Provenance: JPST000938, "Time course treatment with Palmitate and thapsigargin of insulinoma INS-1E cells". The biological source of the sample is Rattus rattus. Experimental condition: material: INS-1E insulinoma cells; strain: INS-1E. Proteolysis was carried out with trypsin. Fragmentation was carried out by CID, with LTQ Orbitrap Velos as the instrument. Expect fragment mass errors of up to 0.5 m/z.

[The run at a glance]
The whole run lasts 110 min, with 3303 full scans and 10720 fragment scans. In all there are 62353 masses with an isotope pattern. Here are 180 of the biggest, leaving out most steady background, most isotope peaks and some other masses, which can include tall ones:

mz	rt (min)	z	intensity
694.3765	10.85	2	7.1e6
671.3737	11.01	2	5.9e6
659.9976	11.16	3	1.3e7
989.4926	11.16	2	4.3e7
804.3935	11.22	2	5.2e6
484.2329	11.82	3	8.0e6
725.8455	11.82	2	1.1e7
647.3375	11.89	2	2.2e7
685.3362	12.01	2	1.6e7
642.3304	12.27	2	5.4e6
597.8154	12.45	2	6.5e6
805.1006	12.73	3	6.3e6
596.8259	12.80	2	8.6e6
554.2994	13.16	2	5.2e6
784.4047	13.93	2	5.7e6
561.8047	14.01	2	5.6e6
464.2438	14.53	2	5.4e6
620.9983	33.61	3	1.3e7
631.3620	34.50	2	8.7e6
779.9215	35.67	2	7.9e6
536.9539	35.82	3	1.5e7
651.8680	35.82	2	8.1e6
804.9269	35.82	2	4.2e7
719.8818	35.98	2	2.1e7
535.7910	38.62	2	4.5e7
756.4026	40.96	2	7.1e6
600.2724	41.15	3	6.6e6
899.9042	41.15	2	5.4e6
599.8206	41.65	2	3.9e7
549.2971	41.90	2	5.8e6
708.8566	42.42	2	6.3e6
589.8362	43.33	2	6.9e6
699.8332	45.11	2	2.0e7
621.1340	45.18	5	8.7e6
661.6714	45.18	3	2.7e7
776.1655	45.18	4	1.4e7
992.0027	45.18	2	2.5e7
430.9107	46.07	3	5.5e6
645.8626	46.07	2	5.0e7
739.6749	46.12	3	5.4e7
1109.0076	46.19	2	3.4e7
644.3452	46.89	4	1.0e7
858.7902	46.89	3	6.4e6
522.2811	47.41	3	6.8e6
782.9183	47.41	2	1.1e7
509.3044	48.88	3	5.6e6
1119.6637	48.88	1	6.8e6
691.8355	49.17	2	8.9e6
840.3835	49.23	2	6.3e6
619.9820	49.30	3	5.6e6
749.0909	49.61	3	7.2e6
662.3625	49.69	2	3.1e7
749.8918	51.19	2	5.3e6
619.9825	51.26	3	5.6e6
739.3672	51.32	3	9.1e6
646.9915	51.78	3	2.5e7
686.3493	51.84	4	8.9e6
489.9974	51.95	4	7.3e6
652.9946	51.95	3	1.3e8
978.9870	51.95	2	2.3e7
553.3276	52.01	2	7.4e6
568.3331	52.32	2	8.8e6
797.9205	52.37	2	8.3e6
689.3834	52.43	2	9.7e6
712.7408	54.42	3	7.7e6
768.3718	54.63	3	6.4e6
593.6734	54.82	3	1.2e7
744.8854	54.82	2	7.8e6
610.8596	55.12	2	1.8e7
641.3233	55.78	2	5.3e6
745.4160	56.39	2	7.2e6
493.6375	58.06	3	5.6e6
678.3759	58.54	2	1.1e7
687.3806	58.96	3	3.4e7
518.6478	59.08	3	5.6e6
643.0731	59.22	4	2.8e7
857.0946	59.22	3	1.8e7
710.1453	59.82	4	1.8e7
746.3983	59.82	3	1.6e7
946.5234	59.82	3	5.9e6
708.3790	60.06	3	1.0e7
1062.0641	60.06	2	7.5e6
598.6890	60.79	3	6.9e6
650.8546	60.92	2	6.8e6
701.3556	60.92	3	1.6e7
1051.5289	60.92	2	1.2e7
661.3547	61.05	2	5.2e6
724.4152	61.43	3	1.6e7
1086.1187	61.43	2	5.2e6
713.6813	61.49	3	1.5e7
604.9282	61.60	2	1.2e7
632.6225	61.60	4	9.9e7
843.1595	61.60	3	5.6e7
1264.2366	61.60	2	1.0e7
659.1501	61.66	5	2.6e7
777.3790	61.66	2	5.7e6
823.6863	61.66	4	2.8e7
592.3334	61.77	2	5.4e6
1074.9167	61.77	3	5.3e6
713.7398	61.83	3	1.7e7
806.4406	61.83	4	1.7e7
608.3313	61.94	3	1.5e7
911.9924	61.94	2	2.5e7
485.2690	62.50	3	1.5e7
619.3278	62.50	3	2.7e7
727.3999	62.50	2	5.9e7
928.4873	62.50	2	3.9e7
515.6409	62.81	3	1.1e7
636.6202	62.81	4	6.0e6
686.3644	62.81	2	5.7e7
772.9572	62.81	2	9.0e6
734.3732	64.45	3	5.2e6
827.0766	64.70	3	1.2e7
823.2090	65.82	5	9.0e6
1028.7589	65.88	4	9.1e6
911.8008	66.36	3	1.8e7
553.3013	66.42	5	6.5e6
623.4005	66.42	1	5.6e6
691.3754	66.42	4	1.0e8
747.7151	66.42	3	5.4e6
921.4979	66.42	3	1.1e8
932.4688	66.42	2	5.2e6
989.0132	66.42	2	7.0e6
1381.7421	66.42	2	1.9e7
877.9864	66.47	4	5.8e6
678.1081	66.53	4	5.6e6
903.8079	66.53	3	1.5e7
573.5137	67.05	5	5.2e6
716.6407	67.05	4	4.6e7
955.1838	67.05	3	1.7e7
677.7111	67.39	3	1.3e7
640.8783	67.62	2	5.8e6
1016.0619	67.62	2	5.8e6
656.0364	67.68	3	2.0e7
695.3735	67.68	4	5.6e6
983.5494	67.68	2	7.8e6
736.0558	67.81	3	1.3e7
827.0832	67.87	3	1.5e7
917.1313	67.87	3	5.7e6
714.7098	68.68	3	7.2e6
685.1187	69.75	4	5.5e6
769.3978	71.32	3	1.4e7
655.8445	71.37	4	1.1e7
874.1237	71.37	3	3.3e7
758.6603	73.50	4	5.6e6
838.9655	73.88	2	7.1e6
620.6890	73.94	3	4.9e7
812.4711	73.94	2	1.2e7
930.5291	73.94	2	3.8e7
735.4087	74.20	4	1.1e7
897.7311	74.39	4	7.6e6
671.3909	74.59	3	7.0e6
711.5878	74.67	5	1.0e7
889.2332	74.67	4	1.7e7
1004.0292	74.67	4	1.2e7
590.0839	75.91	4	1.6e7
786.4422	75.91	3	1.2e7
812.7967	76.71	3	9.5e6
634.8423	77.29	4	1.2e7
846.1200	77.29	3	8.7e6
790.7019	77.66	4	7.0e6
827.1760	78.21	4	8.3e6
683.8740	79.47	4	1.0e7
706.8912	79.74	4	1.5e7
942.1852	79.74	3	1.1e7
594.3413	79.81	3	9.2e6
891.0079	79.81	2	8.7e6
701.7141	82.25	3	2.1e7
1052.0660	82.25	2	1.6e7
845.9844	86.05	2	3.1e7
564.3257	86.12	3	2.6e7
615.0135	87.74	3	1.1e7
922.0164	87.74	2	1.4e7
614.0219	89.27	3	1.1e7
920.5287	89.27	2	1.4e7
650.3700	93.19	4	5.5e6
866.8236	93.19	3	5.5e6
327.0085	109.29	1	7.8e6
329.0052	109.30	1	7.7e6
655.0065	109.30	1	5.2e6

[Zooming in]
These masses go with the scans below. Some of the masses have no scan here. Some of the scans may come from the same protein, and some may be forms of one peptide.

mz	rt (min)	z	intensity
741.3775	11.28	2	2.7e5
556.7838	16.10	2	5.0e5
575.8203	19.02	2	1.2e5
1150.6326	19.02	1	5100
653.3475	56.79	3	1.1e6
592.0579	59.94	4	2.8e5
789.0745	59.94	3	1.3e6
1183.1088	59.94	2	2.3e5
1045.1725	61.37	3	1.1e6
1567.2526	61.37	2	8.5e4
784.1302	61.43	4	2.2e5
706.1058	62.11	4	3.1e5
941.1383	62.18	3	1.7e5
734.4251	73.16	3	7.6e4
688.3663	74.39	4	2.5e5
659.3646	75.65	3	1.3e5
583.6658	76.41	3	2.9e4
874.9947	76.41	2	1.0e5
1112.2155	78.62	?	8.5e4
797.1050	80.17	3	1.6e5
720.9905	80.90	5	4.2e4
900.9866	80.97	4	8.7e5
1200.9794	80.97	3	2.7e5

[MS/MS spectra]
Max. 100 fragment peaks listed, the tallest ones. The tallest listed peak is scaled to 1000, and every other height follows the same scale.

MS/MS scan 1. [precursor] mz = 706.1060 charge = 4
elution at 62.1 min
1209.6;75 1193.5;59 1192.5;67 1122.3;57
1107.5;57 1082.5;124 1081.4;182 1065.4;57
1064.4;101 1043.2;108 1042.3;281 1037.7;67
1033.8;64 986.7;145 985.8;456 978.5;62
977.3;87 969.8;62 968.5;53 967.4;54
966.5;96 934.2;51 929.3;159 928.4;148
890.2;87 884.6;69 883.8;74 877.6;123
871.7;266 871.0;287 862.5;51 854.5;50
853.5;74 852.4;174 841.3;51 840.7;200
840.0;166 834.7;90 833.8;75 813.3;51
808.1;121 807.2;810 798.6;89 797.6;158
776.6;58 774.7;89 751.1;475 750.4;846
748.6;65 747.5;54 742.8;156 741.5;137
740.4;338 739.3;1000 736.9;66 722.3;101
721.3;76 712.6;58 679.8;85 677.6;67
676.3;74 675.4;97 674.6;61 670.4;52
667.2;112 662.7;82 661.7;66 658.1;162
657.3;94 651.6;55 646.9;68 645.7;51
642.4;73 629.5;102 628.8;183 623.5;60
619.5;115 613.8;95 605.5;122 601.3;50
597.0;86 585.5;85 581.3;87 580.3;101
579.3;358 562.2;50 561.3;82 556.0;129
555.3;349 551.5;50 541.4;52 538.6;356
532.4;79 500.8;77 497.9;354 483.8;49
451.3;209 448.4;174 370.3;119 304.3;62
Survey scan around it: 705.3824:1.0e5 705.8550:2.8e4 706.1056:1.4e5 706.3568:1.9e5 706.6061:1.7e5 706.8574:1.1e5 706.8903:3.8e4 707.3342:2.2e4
Ion assignments:
- 304.3: y2
- 451.3: y3
- 579.3: y4
- 739.3: y5
- 370.3: y5^2
- 852.4: y6
- 966.5: y7
- 483.8: y7^2
- 1081.4: y8
- 1209.6: y9
- 605.5: y9^2
- 661.7: y10^2
- 448.4: b3^2
- 497.9: b4^2
- 555.3: b5^2
- 750.4: b8^2
- 807.2: b9^2
- 871.0: b10^2
- 928.4: b11^2
- 985.8: b12^2
- 1042.3: b13^2
- 1122.3: b14^2
- 561.3: y4-H2O
- 722.3: y5-NH3
- 1064.4: y8-NH3
- 1192.5: y9-NH3
- 877.6: b3-H2O
- 580.3: y4+i
- 740.4: y5+i
- 853.5: y6+i
- 967.4: y7+i
- 1065.4: y8-NH3+i
- 1082.5: y8+i
- 1193.5: y9-NH3+i
What it could be:
* (itraq8)-SAK(itraq8)VDFDQLQDNLC(cam)QM(ox)ER [99%]
Source protein: Formin homology 2 domain containing 3 (Fhod3, F1LRX2, Rattus norvegicus)

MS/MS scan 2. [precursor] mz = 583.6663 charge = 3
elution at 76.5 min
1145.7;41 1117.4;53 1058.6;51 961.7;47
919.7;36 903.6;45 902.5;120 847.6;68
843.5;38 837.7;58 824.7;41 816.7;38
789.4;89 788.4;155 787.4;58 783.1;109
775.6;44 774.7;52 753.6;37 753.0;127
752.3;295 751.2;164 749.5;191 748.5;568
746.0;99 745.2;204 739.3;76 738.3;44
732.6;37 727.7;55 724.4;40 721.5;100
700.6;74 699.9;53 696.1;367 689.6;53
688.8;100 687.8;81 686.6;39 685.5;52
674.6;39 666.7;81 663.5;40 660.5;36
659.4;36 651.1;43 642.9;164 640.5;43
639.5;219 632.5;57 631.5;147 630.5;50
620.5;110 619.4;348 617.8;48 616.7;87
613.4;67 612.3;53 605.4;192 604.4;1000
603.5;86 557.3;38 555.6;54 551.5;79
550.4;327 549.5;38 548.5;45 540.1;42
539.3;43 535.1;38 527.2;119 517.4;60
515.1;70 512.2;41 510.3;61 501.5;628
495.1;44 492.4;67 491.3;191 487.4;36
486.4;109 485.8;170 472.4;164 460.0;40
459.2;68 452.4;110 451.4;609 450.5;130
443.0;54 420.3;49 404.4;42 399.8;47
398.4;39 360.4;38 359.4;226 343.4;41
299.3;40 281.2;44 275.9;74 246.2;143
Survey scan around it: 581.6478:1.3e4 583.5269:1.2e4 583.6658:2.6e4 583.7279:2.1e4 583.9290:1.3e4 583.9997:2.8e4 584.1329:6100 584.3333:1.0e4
Ion assignments:
- 246.2: y2
- 359.4: y3
- 472.4: y4
- 619.4: y5
- 748.5: y6
- 847.6: y7
- 961.7: y8
- 1145.7: y10
- 420.3: b1
- 491.3: b2
- 604.4: b3
- 788.4: b5
- 902.5: b6
- 501.5: b7^2
- 639.5: b9^2
- 696.1: b10^2
- 752.3: b11^2
- 360.4: y3+i
- 605.4: b3+i
- 620.5: y5+i
- 749.5: y6+i
- 789.4: b5+i
- 903.6: b6+i
What it could be:
* (itraq8)-DALPSNVEFLLAR [99%]
Source protein: F-box only protein 46 (Fbxo46, Q4KLY2, Rattus norvegicus)

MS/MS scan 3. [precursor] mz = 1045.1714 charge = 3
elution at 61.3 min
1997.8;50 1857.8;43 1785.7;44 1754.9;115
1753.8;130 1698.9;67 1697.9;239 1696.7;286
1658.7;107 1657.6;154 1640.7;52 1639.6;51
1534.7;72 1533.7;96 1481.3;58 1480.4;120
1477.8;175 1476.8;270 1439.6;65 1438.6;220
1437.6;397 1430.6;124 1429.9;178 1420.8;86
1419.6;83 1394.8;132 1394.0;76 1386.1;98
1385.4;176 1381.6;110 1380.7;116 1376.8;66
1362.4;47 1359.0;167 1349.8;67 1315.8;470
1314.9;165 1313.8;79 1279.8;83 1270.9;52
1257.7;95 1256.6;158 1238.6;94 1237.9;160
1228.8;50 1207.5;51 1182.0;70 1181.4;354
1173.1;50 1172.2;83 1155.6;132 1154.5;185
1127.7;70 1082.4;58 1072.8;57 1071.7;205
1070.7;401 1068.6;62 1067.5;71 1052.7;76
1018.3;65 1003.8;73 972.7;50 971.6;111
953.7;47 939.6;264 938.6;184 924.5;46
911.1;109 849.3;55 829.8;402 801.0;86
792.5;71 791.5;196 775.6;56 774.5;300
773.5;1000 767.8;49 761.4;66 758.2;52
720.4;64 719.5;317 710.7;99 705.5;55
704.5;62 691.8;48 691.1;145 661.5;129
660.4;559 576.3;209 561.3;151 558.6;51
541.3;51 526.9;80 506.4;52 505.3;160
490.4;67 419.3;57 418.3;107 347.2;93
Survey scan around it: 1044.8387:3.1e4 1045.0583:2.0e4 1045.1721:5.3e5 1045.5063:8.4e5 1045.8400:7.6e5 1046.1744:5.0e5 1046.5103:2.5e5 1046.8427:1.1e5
Ion assignments:
- 347.2: y3
- 418.3: y4
- 505.3: y5
- 576.3: y6
- 704.5: y7
- 791.5: y8
- 1067.5: y10
- 1154.5: y11
- 1380.7: y13
- 691.1: y13^2
- 1437.6: y14
- 719.5: y14^2
- 801.0: y15^2
- 1657.6: y16
- 829.8: y16^2
- 911.1: y17^2
- 939.6: y18^2
- 1003.8: y19^2
- 1181.4: y23^2
- 1237.9: y24^2
- 419.3: b1
- 490.4: b2
- 561.3: b3
- 660.4: b4
- 773.5: b5
- 971.6: b7
- 1070.7: b8
- 1127.7: b9
- 1256.6: b10
- 1313.8: b11
- 1476.8: b12
- 1533.7: b13
- 1753.8: b15
- 1279.8: b22^2
- 1359.0: b24^2
- 1429.9: b26^2
- 1480.4: b27^2
- 1419.6: y14-H2O
- 1052.7: b8-H2O
- 1385.4: b25-H2O^2
- 1420.8: b26-H2O^2
- 1172.2: b20^2 or y23-H2O^2
- 506.4: y5+i
- 661.5: b4+i
- 774.5: b5+i
- 792.5: y8+i
- 972.7: b7+i
- 1071.7: b8+i
- 1155.6: y11+i
- 1257.7: b10+i
- 1381.6: y13+i
- 1438.6: y14+i
- 1477.8: b12+i
- 1534.7: b13+i
- 1658.7: y16+i
- 1754.9: b15+i
What it could be:
* (itraq8)-NAAVLPTVGEGYGYGPESEM(ox)SQASAATR [99%]
Source protein: RNA-binding protein 4B (Rbm4b, Q64LC9, Rattus norvegicus)

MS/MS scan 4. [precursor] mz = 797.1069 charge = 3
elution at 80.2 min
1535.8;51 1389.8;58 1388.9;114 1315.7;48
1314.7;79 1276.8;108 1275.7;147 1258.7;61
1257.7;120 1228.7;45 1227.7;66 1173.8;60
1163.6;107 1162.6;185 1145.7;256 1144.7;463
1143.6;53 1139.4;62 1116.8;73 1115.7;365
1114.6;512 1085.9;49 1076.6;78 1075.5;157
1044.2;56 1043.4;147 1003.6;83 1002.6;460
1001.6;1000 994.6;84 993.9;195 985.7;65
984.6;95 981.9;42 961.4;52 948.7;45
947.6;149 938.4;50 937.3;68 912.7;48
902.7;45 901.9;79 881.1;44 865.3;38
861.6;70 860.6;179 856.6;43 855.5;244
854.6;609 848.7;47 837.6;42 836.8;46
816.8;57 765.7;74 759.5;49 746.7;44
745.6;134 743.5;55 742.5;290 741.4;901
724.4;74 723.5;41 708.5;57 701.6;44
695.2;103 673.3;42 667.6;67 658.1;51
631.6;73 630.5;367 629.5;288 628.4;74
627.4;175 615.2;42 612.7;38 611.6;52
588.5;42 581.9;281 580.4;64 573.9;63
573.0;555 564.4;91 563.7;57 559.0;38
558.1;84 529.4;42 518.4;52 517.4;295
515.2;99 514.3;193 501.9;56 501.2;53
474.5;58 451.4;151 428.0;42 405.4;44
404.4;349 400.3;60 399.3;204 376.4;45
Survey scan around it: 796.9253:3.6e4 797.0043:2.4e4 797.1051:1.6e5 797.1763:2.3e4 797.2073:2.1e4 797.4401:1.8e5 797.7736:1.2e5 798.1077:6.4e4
Ion assignments:
- 399.3: y3
- 514.3: y4
- 627.4: y5
- 741.4: y6
- 854.6: y7
- 1001.6: y8
- 1114.6: y9
- 558.1: y9^2
- 1227.7: y10
- 765.7: y13^2
- 937.3: y16^2
- 993.9: y17^2
- 404.4: b1
- 517.4: b2
- 630.5: b3
- 745.6: b4
- 860.6: b5
- 947.6: b6
- 1162.6: b8
- 1275.7: b9
- 1388.9: b10
- 695.2: b10^2
- 1535.8: b11
- 723.5: y6-H2O
- 724.4: y6-NH3
- 1144.7: b8-H2O
- 1257.7: b9-H2O
- 629.5: b9-H2O^2
- 376.4: a1
- 984.6: y8-NH3 or y17-H2O^2
- 400.3: y3+i
- 405.4: b1+i
- 518.4: b2+i
- 628.4: y5+i
- 631.6: b3+i
- 742.5: y6+i
- 746.7: b4+i
- 855.5: y7+i
- 861.6: b5+i
- 948.7: b6+i
- 1002.6: y8+i
- 1115.7: y9+i
- 1163.6: b8+i
- 1228.7: y10+i
- 1258.7: b9-H2O+i
- 1276.8: b9+i
- 1389.8: b10+i
What it could be:
* (itraq8)-VLIDDSQSIIFINLDSHR [99%]
Source protein: Magnesium transporter MRS2 homolog, mitochondrial (Mrs2, Q9ET09, Rattus norvegicus)

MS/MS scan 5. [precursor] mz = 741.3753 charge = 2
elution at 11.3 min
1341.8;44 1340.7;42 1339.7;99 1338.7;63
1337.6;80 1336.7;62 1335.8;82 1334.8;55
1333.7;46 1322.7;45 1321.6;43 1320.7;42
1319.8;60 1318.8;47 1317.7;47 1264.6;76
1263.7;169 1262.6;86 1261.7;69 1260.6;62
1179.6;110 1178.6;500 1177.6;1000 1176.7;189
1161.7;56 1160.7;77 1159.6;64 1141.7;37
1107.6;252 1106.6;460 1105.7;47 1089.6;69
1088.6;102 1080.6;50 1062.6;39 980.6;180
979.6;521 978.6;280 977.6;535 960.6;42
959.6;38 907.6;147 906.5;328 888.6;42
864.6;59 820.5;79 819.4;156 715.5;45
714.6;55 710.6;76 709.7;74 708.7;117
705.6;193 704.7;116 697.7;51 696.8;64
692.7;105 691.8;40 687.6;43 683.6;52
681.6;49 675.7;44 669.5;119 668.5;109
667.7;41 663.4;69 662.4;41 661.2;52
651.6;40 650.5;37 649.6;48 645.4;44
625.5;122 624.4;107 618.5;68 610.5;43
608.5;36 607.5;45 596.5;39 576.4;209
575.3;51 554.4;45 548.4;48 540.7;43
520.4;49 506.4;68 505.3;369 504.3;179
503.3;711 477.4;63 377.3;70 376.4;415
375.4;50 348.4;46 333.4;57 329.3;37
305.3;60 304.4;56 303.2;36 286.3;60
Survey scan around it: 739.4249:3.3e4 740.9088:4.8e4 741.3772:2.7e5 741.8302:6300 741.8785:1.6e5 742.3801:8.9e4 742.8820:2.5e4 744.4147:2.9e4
Ion assignments:
- 303.2: y3
- 503.3: y5
- 618.5: y6
- 819.4: y8
- 906.5: y9
- 977.6: y10
- 1106.6: y11
- 376.4: b1
- 505.3: b2
- 576.4: b3
- 663.4: b4
- 864.6: b6
- 979.6: b7
- 1080.6: b8
- 960.6: y10-NH3
- 1088.6: y11-H2O
- 645.4: b4-H2O
- 1062.6: b8-H2O
- 348.4: a1
- 477.4: a2
- 548.4: a3
- 377.3: b1+i
- 504.3: y5+i
- 506.4: b2+i
- 820.5: y8+i
- 907.6: y9+i
- 978.6: y10+i
- 980.6: b7+i
- 1107.6: y11+i
What it could be:
* (itraq8)-AEASSNDTVGAR [99%]
Source protein: Protein capicua homolog (Cic, A0A8I6APH0, Rattus norvegicus)

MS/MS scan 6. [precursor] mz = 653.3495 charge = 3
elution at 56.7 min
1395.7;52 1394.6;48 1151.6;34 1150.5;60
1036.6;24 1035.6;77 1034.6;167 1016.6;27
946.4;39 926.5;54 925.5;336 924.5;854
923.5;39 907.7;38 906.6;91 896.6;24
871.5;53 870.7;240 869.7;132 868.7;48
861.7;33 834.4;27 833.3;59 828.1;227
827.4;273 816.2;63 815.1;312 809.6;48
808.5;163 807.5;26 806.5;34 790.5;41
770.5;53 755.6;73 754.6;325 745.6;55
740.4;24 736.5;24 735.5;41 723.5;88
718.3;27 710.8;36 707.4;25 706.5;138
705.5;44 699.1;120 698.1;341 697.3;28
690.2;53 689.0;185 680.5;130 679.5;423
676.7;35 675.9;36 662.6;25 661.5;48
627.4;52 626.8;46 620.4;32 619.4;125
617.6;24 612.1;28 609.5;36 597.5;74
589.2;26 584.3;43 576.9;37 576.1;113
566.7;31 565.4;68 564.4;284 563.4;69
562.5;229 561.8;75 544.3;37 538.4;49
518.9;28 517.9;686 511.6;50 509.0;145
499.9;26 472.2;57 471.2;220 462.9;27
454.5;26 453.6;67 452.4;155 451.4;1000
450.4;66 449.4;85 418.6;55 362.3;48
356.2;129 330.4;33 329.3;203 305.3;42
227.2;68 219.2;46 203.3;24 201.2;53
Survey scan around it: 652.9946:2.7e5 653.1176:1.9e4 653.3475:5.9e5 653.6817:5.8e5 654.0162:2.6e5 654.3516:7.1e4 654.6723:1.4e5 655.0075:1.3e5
Ion assignments: -
What it could be: no confident match

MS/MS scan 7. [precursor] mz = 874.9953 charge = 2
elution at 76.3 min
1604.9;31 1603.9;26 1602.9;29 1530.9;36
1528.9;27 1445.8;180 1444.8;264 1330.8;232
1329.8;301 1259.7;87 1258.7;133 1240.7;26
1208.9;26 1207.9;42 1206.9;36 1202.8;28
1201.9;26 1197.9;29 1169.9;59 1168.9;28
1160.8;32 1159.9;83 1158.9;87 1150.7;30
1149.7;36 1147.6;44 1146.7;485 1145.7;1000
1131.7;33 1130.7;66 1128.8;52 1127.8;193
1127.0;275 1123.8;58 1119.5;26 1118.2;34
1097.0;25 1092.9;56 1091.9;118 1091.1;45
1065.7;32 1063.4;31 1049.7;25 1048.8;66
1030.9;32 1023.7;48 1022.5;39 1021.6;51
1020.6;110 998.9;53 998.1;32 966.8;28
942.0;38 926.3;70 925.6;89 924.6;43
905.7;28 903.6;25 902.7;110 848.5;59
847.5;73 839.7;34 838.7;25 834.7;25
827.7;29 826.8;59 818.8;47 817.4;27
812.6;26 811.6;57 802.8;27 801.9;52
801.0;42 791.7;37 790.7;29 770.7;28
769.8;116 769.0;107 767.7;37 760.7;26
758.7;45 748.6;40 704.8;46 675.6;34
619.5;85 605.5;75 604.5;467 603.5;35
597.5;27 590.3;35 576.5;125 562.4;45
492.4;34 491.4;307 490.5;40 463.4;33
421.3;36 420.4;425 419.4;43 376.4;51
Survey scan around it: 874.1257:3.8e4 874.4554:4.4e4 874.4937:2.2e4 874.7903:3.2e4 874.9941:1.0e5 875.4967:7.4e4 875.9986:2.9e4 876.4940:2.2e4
Same neutral mass as scan 2, in a different charge state and at about the same time. Recurring here: that scan's b1, b2, b3, b6, y5, y6, y7 and y10.
Ion assignments:
- 619.5: y5
- 748.6: y6
- 847.5: y7
- 1145.7: y10
- 1258.7: y11
- 1329.8: y12
- 420.4: b1
- 491.4: b2
- 604.5: b3
- 902.7: b6
- 1130.7: b8
- 463.4: a2
- 576.5: a3
- 421.3: b1+i
- 492.4: b2+i
- 605.5: b3+i
- 903.6: b6+i
- 1131.7: b8+i
- 1146.7: y10+i
- 1330.8: y12+i
What it could be:
* (itraq8)-DALPSNVEFLLAR [99%]
Source protein: F-box only protein 46 (Fbxo46, Q4KLY2, Rattus norvegicus)

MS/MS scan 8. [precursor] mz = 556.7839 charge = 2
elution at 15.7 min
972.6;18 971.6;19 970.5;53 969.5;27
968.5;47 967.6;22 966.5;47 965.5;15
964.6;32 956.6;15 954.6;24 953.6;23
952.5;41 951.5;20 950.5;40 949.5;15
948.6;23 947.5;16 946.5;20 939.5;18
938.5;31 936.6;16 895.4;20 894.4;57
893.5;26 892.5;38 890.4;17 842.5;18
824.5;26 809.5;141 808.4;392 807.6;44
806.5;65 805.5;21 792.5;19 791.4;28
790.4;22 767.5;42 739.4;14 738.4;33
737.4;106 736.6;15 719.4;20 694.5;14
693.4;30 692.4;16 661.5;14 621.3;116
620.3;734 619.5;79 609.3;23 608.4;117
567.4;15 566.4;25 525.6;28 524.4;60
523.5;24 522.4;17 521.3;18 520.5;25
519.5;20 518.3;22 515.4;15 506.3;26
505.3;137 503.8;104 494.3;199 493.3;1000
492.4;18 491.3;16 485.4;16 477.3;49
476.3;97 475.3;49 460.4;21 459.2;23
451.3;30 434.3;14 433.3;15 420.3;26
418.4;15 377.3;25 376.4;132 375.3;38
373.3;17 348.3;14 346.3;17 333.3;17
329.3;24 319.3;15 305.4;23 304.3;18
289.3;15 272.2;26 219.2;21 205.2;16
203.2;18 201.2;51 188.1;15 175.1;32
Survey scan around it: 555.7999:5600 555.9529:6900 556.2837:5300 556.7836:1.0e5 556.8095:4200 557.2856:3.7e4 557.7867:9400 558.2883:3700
Ion assignments:
- 175.1: y1
- 493.3: y4
- 608.4: y5
- 737.4: y6
- 376.4: b1
- 505.3: b2
- 620.3: b3
- 767.5: b4
- 824.5: b5
- 938.5: b6
- 272.2: y2-NH3
- 329.3: y3-NH3
- 475.3: y4-H2O
- 476.3: y4-NH3
- 806.5: b5-H2O
- 377.3: b1+i
- 494.3: y4+i
- 506.3: b2+i
- 609.3: y5+i
- 621.3: b3+i
- 738.4: y6+i
- 807.6: b5-H2O+i
- 939.5: b6+i
What it could be:
* (itraq8)-AEDFGNR [90%]
Source protein: Endoplasmic reticulum mannosyl-oligosaccharide 1,2-alpha-mannosidase (Man1b1, B2GUY0, Rattus norvegicus)

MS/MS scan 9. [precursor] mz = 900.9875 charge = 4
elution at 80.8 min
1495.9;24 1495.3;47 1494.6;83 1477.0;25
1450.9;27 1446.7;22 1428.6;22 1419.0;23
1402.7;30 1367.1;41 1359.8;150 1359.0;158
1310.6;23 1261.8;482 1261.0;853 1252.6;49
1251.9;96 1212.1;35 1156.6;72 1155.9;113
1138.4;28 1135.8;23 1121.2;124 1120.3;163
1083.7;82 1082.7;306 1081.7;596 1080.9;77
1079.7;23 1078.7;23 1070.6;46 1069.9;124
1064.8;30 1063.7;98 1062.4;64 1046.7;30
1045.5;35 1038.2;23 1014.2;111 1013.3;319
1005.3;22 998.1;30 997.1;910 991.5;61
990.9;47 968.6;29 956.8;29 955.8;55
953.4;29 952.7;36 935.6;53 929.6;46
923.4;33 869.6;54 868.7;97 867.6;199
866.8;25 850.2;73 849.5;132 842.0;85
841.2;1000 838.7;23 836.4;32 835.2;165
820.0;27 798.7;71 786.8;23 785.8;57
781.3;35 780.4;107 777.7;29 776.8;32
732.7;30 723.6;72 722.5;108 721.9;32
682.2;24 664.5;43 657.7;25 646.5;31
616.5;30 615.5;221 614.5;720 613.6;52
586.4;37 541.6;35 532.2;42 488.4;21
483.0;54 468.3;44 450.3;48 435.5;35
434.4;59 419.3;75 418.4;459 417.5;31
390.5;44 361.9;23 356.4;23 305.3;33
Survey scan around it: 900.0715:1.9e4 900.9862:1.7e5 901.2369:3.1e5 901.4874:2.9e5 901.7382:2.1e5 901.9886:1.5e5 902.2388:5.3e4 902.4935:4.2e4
Ion assignments:
- 488.4: y4
- 722.5: y6
- 968.6: y8
- 849.5: y14^2
- 955.8: y16^2
- 1013.3: y17^2
- 1069.9: y18^2
- 1120.3: y19^2
- 1155.9: y20^2
- 1261.0: y22^2
- 841.2: y22^3
- 1359.0: y24^2
- 1494.6: y27^2
- 418.4: b1
- 614.5: b3
- 798.7: b5
- 1081.7: b8
- 1251.9: y22-H2O^2
- 867.6: b6-H2O
- 1063.7: b8-H2O
- 835.2: y22-H2O^3 or y22-NH3^3
- 419.3: b1+i
- 615.5: b3+i
- 868.7: b6-H2O+i
- 1064.8: b8-H2O+i
- 1082.7: b8+i
What it could be:
* (itraq8)-IPVPSSPVPIATIDLVQQQTEDVM(ox)PHIEAR [99%]
Source protein: Major facilitator superfamily domain-containing protein 6 (Mfsd6, A6INV8, Rattus norvegicus)

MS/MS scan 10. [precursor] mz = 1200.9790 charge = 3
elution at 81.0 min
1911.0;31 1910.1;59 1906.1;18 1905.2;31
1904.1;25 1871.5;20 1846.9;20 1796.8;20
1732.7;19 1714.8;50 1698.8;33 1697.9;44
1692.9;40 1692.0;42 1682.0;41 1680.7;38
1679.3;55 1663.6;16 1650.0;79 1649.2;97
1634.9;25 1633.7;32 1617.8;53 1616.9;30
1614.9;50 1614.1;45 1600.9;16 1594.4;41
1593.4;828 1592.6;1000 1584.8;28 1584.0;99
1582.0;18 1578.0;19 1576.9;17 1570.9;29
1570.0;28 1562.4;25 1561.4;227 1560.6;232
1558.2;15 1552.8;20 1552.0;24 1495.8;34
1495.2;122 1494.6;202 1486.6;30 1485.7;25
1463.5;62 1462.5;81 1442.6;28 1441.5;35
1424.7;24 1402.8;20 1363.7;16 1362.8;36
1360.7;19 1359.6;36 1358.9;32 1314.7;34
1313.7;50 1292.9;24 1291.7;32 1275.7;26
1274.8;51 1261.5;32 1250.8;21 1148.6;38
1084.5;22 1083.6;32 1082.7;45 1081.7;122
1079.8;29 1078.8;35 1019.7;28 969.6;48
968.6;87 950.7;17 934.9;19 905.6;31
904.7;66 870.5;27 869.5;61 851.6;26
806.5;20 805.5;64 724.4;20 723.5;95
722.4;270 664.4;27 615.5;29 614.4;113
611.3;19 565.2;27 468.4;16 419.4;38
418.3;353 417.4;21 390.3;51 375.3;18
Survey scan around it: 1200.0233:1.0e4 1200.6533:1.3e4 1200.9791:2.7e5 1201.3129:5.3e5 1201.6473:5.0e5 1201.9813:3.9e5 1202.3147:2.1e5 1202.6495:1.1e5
The same neutral mass as scan 9, at another charge and at about the same time. Shared peaks include scan 9's b1, b3, b8, y6, y8, y24^2 and y27^2.
Ion assignments:
- 722.4: y6
- 869.5: y7
- 968.6: y8
- 1313.7: y11
- 1697.9: y14
- 1796.8: y15
- 1910.1: y16
- 1358.9: y24^2
- 1494.6: y27^2
- 1592.6: y29^2
- 418.3: b1
- 614.4: b3
- 1081.7: b8
- 1362.8: b11
- 1692.0: b14
- 1904.1: b16
- 1614.1: b27^2
- 1424.7: y12-NH3
- 1250.8: b21-H2O^2
- 390.3: a1
- 419.4: b1+i
- 615.5: b3+i
- 723.5: y6+i
- 870.5: y7+i
- 969.6: y8+i
- 1082.7: b8+i
- 1314.7: y11+i
- 1363.7: b11+i
- 1692.9: b14+i
- 1698.8: y14+i
- 1905.2: b16+i
- 1911.0: y16+i
What it could be:
* (itraq8)-IPVPSSPVPIATIDLVQQQTEDVM(ox)PHIEAR [99%]
Source protein: Major facilitator superfamily domain-containing protein 6 (Mfsd6, A6INV8, Rattus norvegicus)

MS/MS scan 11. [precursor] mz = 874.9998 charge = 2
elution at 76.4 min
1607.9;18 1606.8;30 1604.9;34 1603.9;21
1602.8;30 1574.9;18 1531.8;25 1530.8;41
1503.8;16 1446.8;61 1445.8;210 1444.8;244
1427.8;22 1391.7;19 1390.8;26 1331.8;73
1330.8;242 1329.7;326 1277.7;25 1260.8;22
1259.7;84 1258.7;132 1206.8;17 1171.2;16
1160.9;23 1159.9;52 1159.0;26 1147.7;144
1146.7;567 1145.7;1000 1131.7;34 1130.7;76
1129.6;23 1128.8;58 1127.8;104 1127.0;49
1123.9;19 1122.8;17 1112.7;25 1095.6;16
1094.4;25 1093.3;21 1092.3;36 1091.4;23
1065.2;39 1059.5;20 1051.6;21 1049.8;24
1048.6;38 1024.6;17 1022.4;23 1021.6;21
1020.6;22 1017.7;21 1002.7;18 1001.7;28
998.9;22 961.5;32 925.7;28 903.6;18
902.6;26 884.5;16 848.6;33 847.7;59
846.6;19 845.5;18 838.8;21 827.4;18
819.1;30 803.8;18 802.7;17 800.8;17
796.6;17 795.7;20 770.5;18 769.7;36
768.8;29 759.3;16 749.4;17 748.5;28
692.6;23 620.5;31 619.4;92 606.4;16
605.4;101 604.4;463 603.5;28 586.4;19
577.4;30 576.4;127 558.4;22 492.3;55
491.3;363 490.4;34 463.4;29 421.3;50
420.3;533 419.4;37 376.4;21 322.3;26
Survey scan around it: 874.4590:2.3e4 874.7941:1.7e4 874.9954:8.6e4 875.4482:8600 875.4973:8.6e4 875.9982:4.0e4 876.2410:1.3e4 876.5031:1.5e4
The same neutral mass as scan 2, at another charge and at about the same time. Shared peaks include scan 2's b1, b2, b3, b6, y5, y6 and y10.
Ion assignments:
- 619.4: y5
- 748.5: y6
- 1048.6: y9
- 1145.7: y10
- 1258.7: y11
- 1329.7: y12
- 420.3: b1
- 491.3: b2
- 604.4: b3
- 902.6: b6
- 1001.7: b7
- 1130.7: b8
- 1277.7: b9
- 1390.8: b10
- 1127.8: y10-H2O
- 586.4: b3-H2O
- 884.5: b6-H2O
- 1112.7: b8-H2O
- 463.4: a2
- 576.4: a3
- 421.3: b1+i
- 492.3: b2+i
- 605.4: b3+i
- 620.5: y5+i
- 749.4: y6+i
- 903.6: b6+i
- 1002.7: b7+i
- 1049.8: y9+i
- 1131.7: b8+i
- 1146.7: y10+i
- 1330.8: y12+i
- 1391.7: b10+i
What it could be:
* (itraq8)-DALPSNVEFLLAR [90%]
Source protein: F-box only protein 46 (Fbxo46, Q4KLY2, Rattus norvegicus)

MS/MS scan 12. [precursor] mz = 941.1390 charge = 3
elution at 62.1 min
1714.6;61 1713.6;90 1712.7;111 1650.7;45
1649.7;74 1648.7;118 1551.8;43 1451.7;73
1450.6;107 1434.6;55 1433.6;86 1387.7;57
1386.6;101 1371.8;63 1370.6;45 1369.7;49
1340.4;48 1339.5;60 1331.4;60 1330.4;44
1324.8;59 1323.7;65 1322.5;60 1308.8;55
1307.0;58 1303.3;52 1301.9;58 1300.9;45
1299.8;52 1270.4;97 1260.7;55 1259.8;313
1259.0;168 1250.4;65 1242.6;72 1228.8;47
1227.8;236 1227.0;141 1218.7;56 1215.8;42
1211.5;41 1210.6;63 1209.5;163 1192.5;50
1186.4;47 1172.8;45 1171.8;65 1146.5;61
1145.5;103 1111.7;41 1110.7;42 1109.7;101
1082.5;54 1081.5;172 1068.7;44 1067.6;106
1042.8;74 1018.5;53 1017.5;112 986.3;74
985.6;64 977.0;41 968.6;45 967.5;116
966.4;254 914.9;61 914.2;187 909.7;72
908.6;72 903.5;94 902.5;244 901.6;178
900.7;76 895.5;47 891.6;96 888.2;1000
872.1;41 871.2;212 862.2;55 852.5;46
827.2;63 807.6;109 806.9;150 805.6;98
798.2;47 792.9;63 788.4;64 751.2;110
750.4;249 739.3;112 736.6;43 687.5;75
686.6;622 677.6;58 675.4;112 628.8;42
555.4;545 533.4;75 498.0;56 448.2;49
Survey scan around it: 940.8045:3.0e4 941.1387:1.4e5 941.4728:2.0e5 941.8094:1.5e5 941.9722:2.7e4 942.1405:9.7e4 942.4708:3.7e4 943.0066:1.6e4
Same neutral mass as scan 1, in a different charge state and at about the same time. Shared peaks include that scan's b9^2, b10^2, b12^2, y5, y6, y7, y8 and y9.
Ion assignments:
- 739.3: y5
- 852.5: y6
- 966.4: y7
- 1081.5: y8
- 1209.5: y9
- 1322.5: y10
- 1450.6: y11
- 1712.7: y13
- 914.2: y14^2
- 895.5: b3
- 1109.7: b5
- 555.4: b5^2
- 1371.8: b7
- 686.6: b7^2
- 750.4: b8^2
- 806.9: b9^2
- 871.2: b10^2
- 985.6: b12^2
- 1259.8: b16^2
- 1192.5: y9-NH3
- 1433.6: y11-NH3
- 967.5: y7+i
- 1082.5: y8+i
- 1110.7: b5+i
- 1210.6: y9+i
- 1434.6: y11-NH3+i
- 1451.7: y11+i
- 1713.6: y13+i
What it could be:
* (itraq8)-SAK(itraq8)VDFDQLQDNLC(cam)QM(ox)ER [99%]
Source protein: Formin homology 2 domain containing 3 (Fhod3, F1LRX2, Rattus norvegicus)

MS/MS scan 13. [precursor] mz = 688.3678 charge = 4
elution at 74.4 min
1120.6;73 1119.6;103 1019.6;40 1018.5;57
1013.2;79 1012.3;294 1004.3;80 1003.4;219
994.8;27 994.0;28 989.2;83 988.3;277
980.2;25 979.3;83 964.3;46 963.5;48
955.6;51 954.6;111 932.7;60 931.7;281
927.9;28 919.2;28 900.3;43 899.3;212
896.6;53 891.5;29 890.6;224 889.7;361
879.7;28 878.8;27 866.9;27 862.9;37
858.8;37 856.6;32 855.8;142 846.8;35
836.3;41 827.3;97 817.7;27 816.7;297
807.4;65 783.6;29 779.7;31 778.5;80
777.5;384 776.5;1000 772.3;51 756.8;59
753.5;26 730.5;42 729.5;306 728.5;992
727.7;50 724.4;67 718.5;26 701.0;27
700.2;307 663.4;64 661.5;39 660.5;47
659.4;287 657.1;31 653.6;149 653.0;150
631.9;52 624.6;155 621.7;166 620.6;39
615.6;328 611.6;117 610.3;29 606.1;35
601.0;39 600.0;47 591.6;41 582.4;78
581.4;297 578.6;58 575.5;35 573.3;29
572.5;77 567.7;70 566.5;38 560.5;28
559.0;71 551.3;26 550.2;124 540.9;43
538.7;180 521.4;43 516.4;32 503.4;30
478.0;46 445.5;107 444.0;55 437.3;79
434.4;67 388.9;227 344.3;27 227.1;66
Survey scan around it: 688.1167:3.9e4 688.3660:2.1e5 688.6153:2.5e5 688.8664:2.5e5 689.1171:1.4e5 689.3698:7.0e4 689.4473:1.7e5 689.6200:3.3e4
Ion assignments:
- 437.3: y3
- 550.2: y4
- 776.5: y6
- 388.9: y6^2
- 889.7: y7
- 445.5: y7^2
- 1018.5: y8
- 1119.6: y9
- 827.3: y11^2
- 855.8: y12^2
- 899.3: y13^2
- 1012.3: y15^2
- 434.4: b1
- 581.4: b2
- 728.5: b3
- 954.6: b5
- 816.7: b9^2
- 931.7: b11^2
- 988.3: b12^2
- 979.3: b12-H2O^2
- 551.3: y4+i
- 582.4: b2+i
- 729.5: b3+i
- 777.5: y6+i
- 890.6: y7+i
- 955.6: b5+i
- 1019.6: y8+i
- 1120.6: y9+i
What it could be:
* (itraq8)-EFFPESGTK(itraq8)TELPELFDR [99%]
Source protein: Tyrosine--tRNA ligase, mitochondrial (Yars2, Q5I0L3, Rattus norvegicus)

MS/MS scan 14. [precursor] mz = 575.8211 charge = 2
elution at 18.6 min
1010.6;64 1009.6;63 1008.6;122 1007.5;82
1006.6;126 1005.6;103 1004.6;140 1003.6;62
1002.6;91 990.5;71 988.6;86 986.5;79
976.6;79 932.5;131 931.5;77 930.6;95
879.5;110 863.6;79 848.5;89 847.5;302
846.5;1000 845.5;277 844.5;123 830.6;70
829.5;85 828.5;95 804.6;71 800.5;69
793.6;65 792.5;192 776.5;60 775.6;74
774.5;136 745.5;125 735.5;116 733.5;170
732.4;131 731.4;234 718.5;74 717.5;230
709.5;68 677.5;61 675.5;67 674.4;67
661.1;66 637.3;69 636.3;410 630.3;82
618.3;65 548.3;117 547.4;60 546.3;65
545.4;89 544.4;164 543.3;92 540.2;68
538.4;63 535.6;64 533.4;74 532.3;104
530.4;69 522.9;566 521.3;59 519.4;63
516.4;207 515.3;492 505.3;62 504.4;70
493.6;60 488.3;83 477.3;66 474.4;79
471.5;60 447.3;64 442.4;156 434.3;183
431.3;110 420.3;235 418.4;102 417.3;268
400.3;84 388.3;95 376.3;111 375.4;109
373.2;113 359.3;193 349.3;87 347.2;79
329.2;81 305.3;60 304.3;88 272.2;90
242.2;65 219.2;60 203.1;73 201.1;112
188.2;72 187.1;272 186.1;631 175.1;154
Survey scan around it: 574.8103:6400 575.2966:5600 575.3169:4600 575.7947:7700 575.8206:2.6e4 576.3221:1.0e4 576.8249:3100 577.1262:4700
Ion assignments:
- 175.1: y1
- 359.3: y3
- 474.4: y4
- 674.4: y6
- 745.5: y7
- 373.2: y7^2
- 477.3: b2
- 548.3: b3
- 677.5: b4
- 792.5: b5
- 863.6: b6
- 976.6: b7
- 530.4: b3-H2O
- 774.5: b5-H2O
- 845.5: b6-H2O
- 775.6: b5-H2O+i
- 793.6: b5+i
What it could be:
* (itraq8)-TAAEDAIR [85%]
Source protein: RNA-binding protein 4B (Rbm4b, Q64LC9, Rattus norvegicus)

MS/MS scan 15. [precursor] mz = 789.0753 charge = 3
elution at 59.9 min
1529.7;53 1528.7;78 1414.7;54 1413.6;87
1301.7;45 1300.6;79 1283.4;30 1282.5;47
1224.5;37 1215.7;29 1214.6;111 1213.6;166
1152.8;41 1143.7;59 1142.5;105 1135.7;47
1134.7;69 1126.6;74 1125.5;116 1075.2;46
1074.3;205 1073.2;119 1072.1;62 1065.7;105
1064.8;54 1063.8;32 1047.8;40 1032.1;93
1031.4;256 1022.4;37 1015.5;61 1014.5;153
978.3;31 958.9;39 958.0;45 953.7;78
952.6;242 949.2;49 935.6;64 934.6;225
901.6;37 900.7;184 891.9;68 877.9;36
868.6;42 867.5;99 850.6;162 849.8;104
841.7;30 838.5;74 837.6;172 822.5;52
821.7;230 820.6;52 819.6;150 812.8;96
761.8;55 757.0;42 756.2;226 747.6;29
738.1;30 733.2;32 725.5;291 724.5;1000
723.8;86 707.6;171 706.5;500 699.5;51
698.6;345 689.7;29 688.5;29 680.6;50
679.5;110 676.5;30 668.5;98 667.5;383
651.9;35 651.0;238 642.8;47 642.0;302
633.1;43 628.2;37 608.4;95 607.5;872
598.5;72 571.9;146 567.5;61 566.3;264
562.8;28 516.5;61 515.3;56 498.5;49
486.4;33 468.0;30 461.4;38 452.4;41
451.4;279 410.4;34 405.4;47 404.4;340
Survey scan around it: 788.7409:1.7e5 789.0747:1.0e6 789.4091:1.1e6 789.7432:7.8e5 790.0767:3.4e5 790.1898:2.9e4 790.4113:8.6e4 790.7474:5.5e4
Ion assignments:
- 451.4: y1
- 566.3: y2
- 667.5: y3
- 724.5: y4
- 837.6: y5
- 952.6: y6
- 1065.7: y7
- 1152.8: y8
- 676.5: y10^2
- 404.4: b1
- 461.4: b2
- 679.5: b3
- 867.5: b5
- 1014.5: b6
- 1142.5: b7
- 571.9: b7^2
- 1213.6: b8
- 607.5: b8^2
- 651.0: b9^2
- 1413.6: b10
- 1528.7: b11
- 821.7: b12^2
- 849.8: b13^2
- 900.7: b14^2
- 958.0: b15^2
- 706.5: y4-H2O
- 819.6: y5-H2O
- 934.6: y6-H2O
- 642.0: b9-H2O^2
- 698.6: b10-H2O^2
- 756.2: b11-H2O^2
- 405.4: b1+i
- 452.4: y1+i
- 567.5: y2+i
- 668.5: y3+i
- 680.6: b3+i
- 725.5: y4+i
- 838.5: y5+i
- 868.6: b5+i
- 953.7: y6+i
- 1015.5: b6+i
- 1143.7: b7+i
- 1214.6: b8+i
- 1414.7: b10+i
- 1529.7: b11+i
What it could be:
* (itraq8)-VGW(diox)STM(ox)QASLDLGTDK(itraq8) [90%]
Source protein: ATP-dependent RNA helicase DDX1 (Ddx1, Q641Y8, Rattus norvegicus)

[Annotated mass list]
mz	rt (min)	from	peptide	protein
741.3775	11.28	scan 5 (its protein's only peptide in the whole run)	(itraq8)-AEASSNDTVGAR	Cic (rests on one peptide)
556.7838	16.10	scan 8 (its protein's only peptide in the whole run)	(itraq8)-AEDFGNR	Man1b1 (rests on one peptide)
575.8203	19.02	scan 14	(itraq8)-TAAEDAIR	Rbm4b
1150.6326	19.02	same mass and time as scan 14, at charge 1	(itraq8)-TAAEDAIR	Rbm4b
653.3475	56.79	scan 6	unknown	-
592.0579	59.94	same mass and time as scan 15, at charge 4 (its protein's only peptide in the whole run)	(itraq8)-VGW(diox)STM(ox)QASLDLGTDK(itraq8)	Ddx1 (rests on one peptide)
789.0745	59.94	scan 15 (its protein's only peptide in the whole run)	(itraq8)-VGW(diox)STM(ox)QASLDLGTDK(itraq8)	Ddx1 (rests on one peptide)
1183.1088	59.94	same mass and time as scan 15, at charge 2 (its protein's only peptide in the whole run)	(itraq8)-VGW(diox)STM(ox)QASLDLGTDK(itraq8)	Ddx1 (rests on one peptide)
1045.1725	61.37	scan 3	(itraq8)-NAAVLPTVGEGYGYGPESEM(ox)SQASAATR	Rbm4b
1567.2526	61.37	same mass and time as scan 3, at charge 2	(itraq8)-NAAVLPTVGEGYGYGPESEM(ox)SQASAATR	Rbm4b
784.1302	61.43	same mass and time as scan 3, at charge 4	(itraq8)-NAAVLPTVGEGYGYGPESEM(ox)SQASAATR	Rbm4b
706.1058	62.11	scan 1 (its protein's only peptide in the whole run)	(itraq8)-SAK(itraq8)VDFDQLQDNLC(cam)QM(ox)ER	Fhod3 (rests on one peptide)
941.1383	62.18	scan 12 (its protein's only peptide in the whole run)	(itraq8)-SAK(itraq8)VDFDQLQDNLC(cam)QM(ox)ER	Fhod3 (rests on one peptide)
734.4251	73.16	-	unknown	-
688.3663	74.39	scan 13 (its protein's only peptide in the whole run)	(itraq8)-EFFPESGTK(itraq8)TELPELFDR	Yars2 (rests on one peptide)
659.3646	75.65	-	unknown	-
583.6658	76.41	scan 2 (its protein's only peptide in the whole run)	(itraq8)-DALPSNVEFLLAR	Fbxo46 (rests on one peptide)
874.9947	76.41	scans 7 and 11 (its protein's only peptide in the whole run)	(itraq8)-DALPSNVEFLLAR	Fbxo46 (rests on one peptide)
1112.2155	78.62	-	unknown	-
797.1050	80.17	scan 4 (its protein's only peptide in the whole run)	(itraq8)-VLIDDSQSIIFINLDSHR	Mrs2 (rests on one peptide)
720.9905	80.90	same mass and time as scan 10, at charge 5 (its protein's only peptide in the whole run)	(itraq8)-IPVPSSPVPIATIDLVQQQTEDVM(ox)PHIEAR	Mfsd6 (rests on one peptide)
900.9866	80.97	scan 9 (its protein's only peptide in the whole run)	(itraq8)-IPVPSSPVPIATIDLVQQQTEDVM(ox)PHIEAR	Mfsd6 (rests on one peptide)
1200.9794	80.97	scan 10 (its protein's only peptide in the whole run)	(itraq8)-IPVPSSPVPIATIDLVQQQTEDVM(ox)PHIEAR	Mfsd6 (rests on one peptide)

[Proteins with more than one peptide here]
- Scans 3 and 14: 2 peptides of RNA-binding protein 4B (Rbm4b, Q64LC9, Rattus norvegicus). These scans cover residues 46-53 and 307-334 of its 357 residues.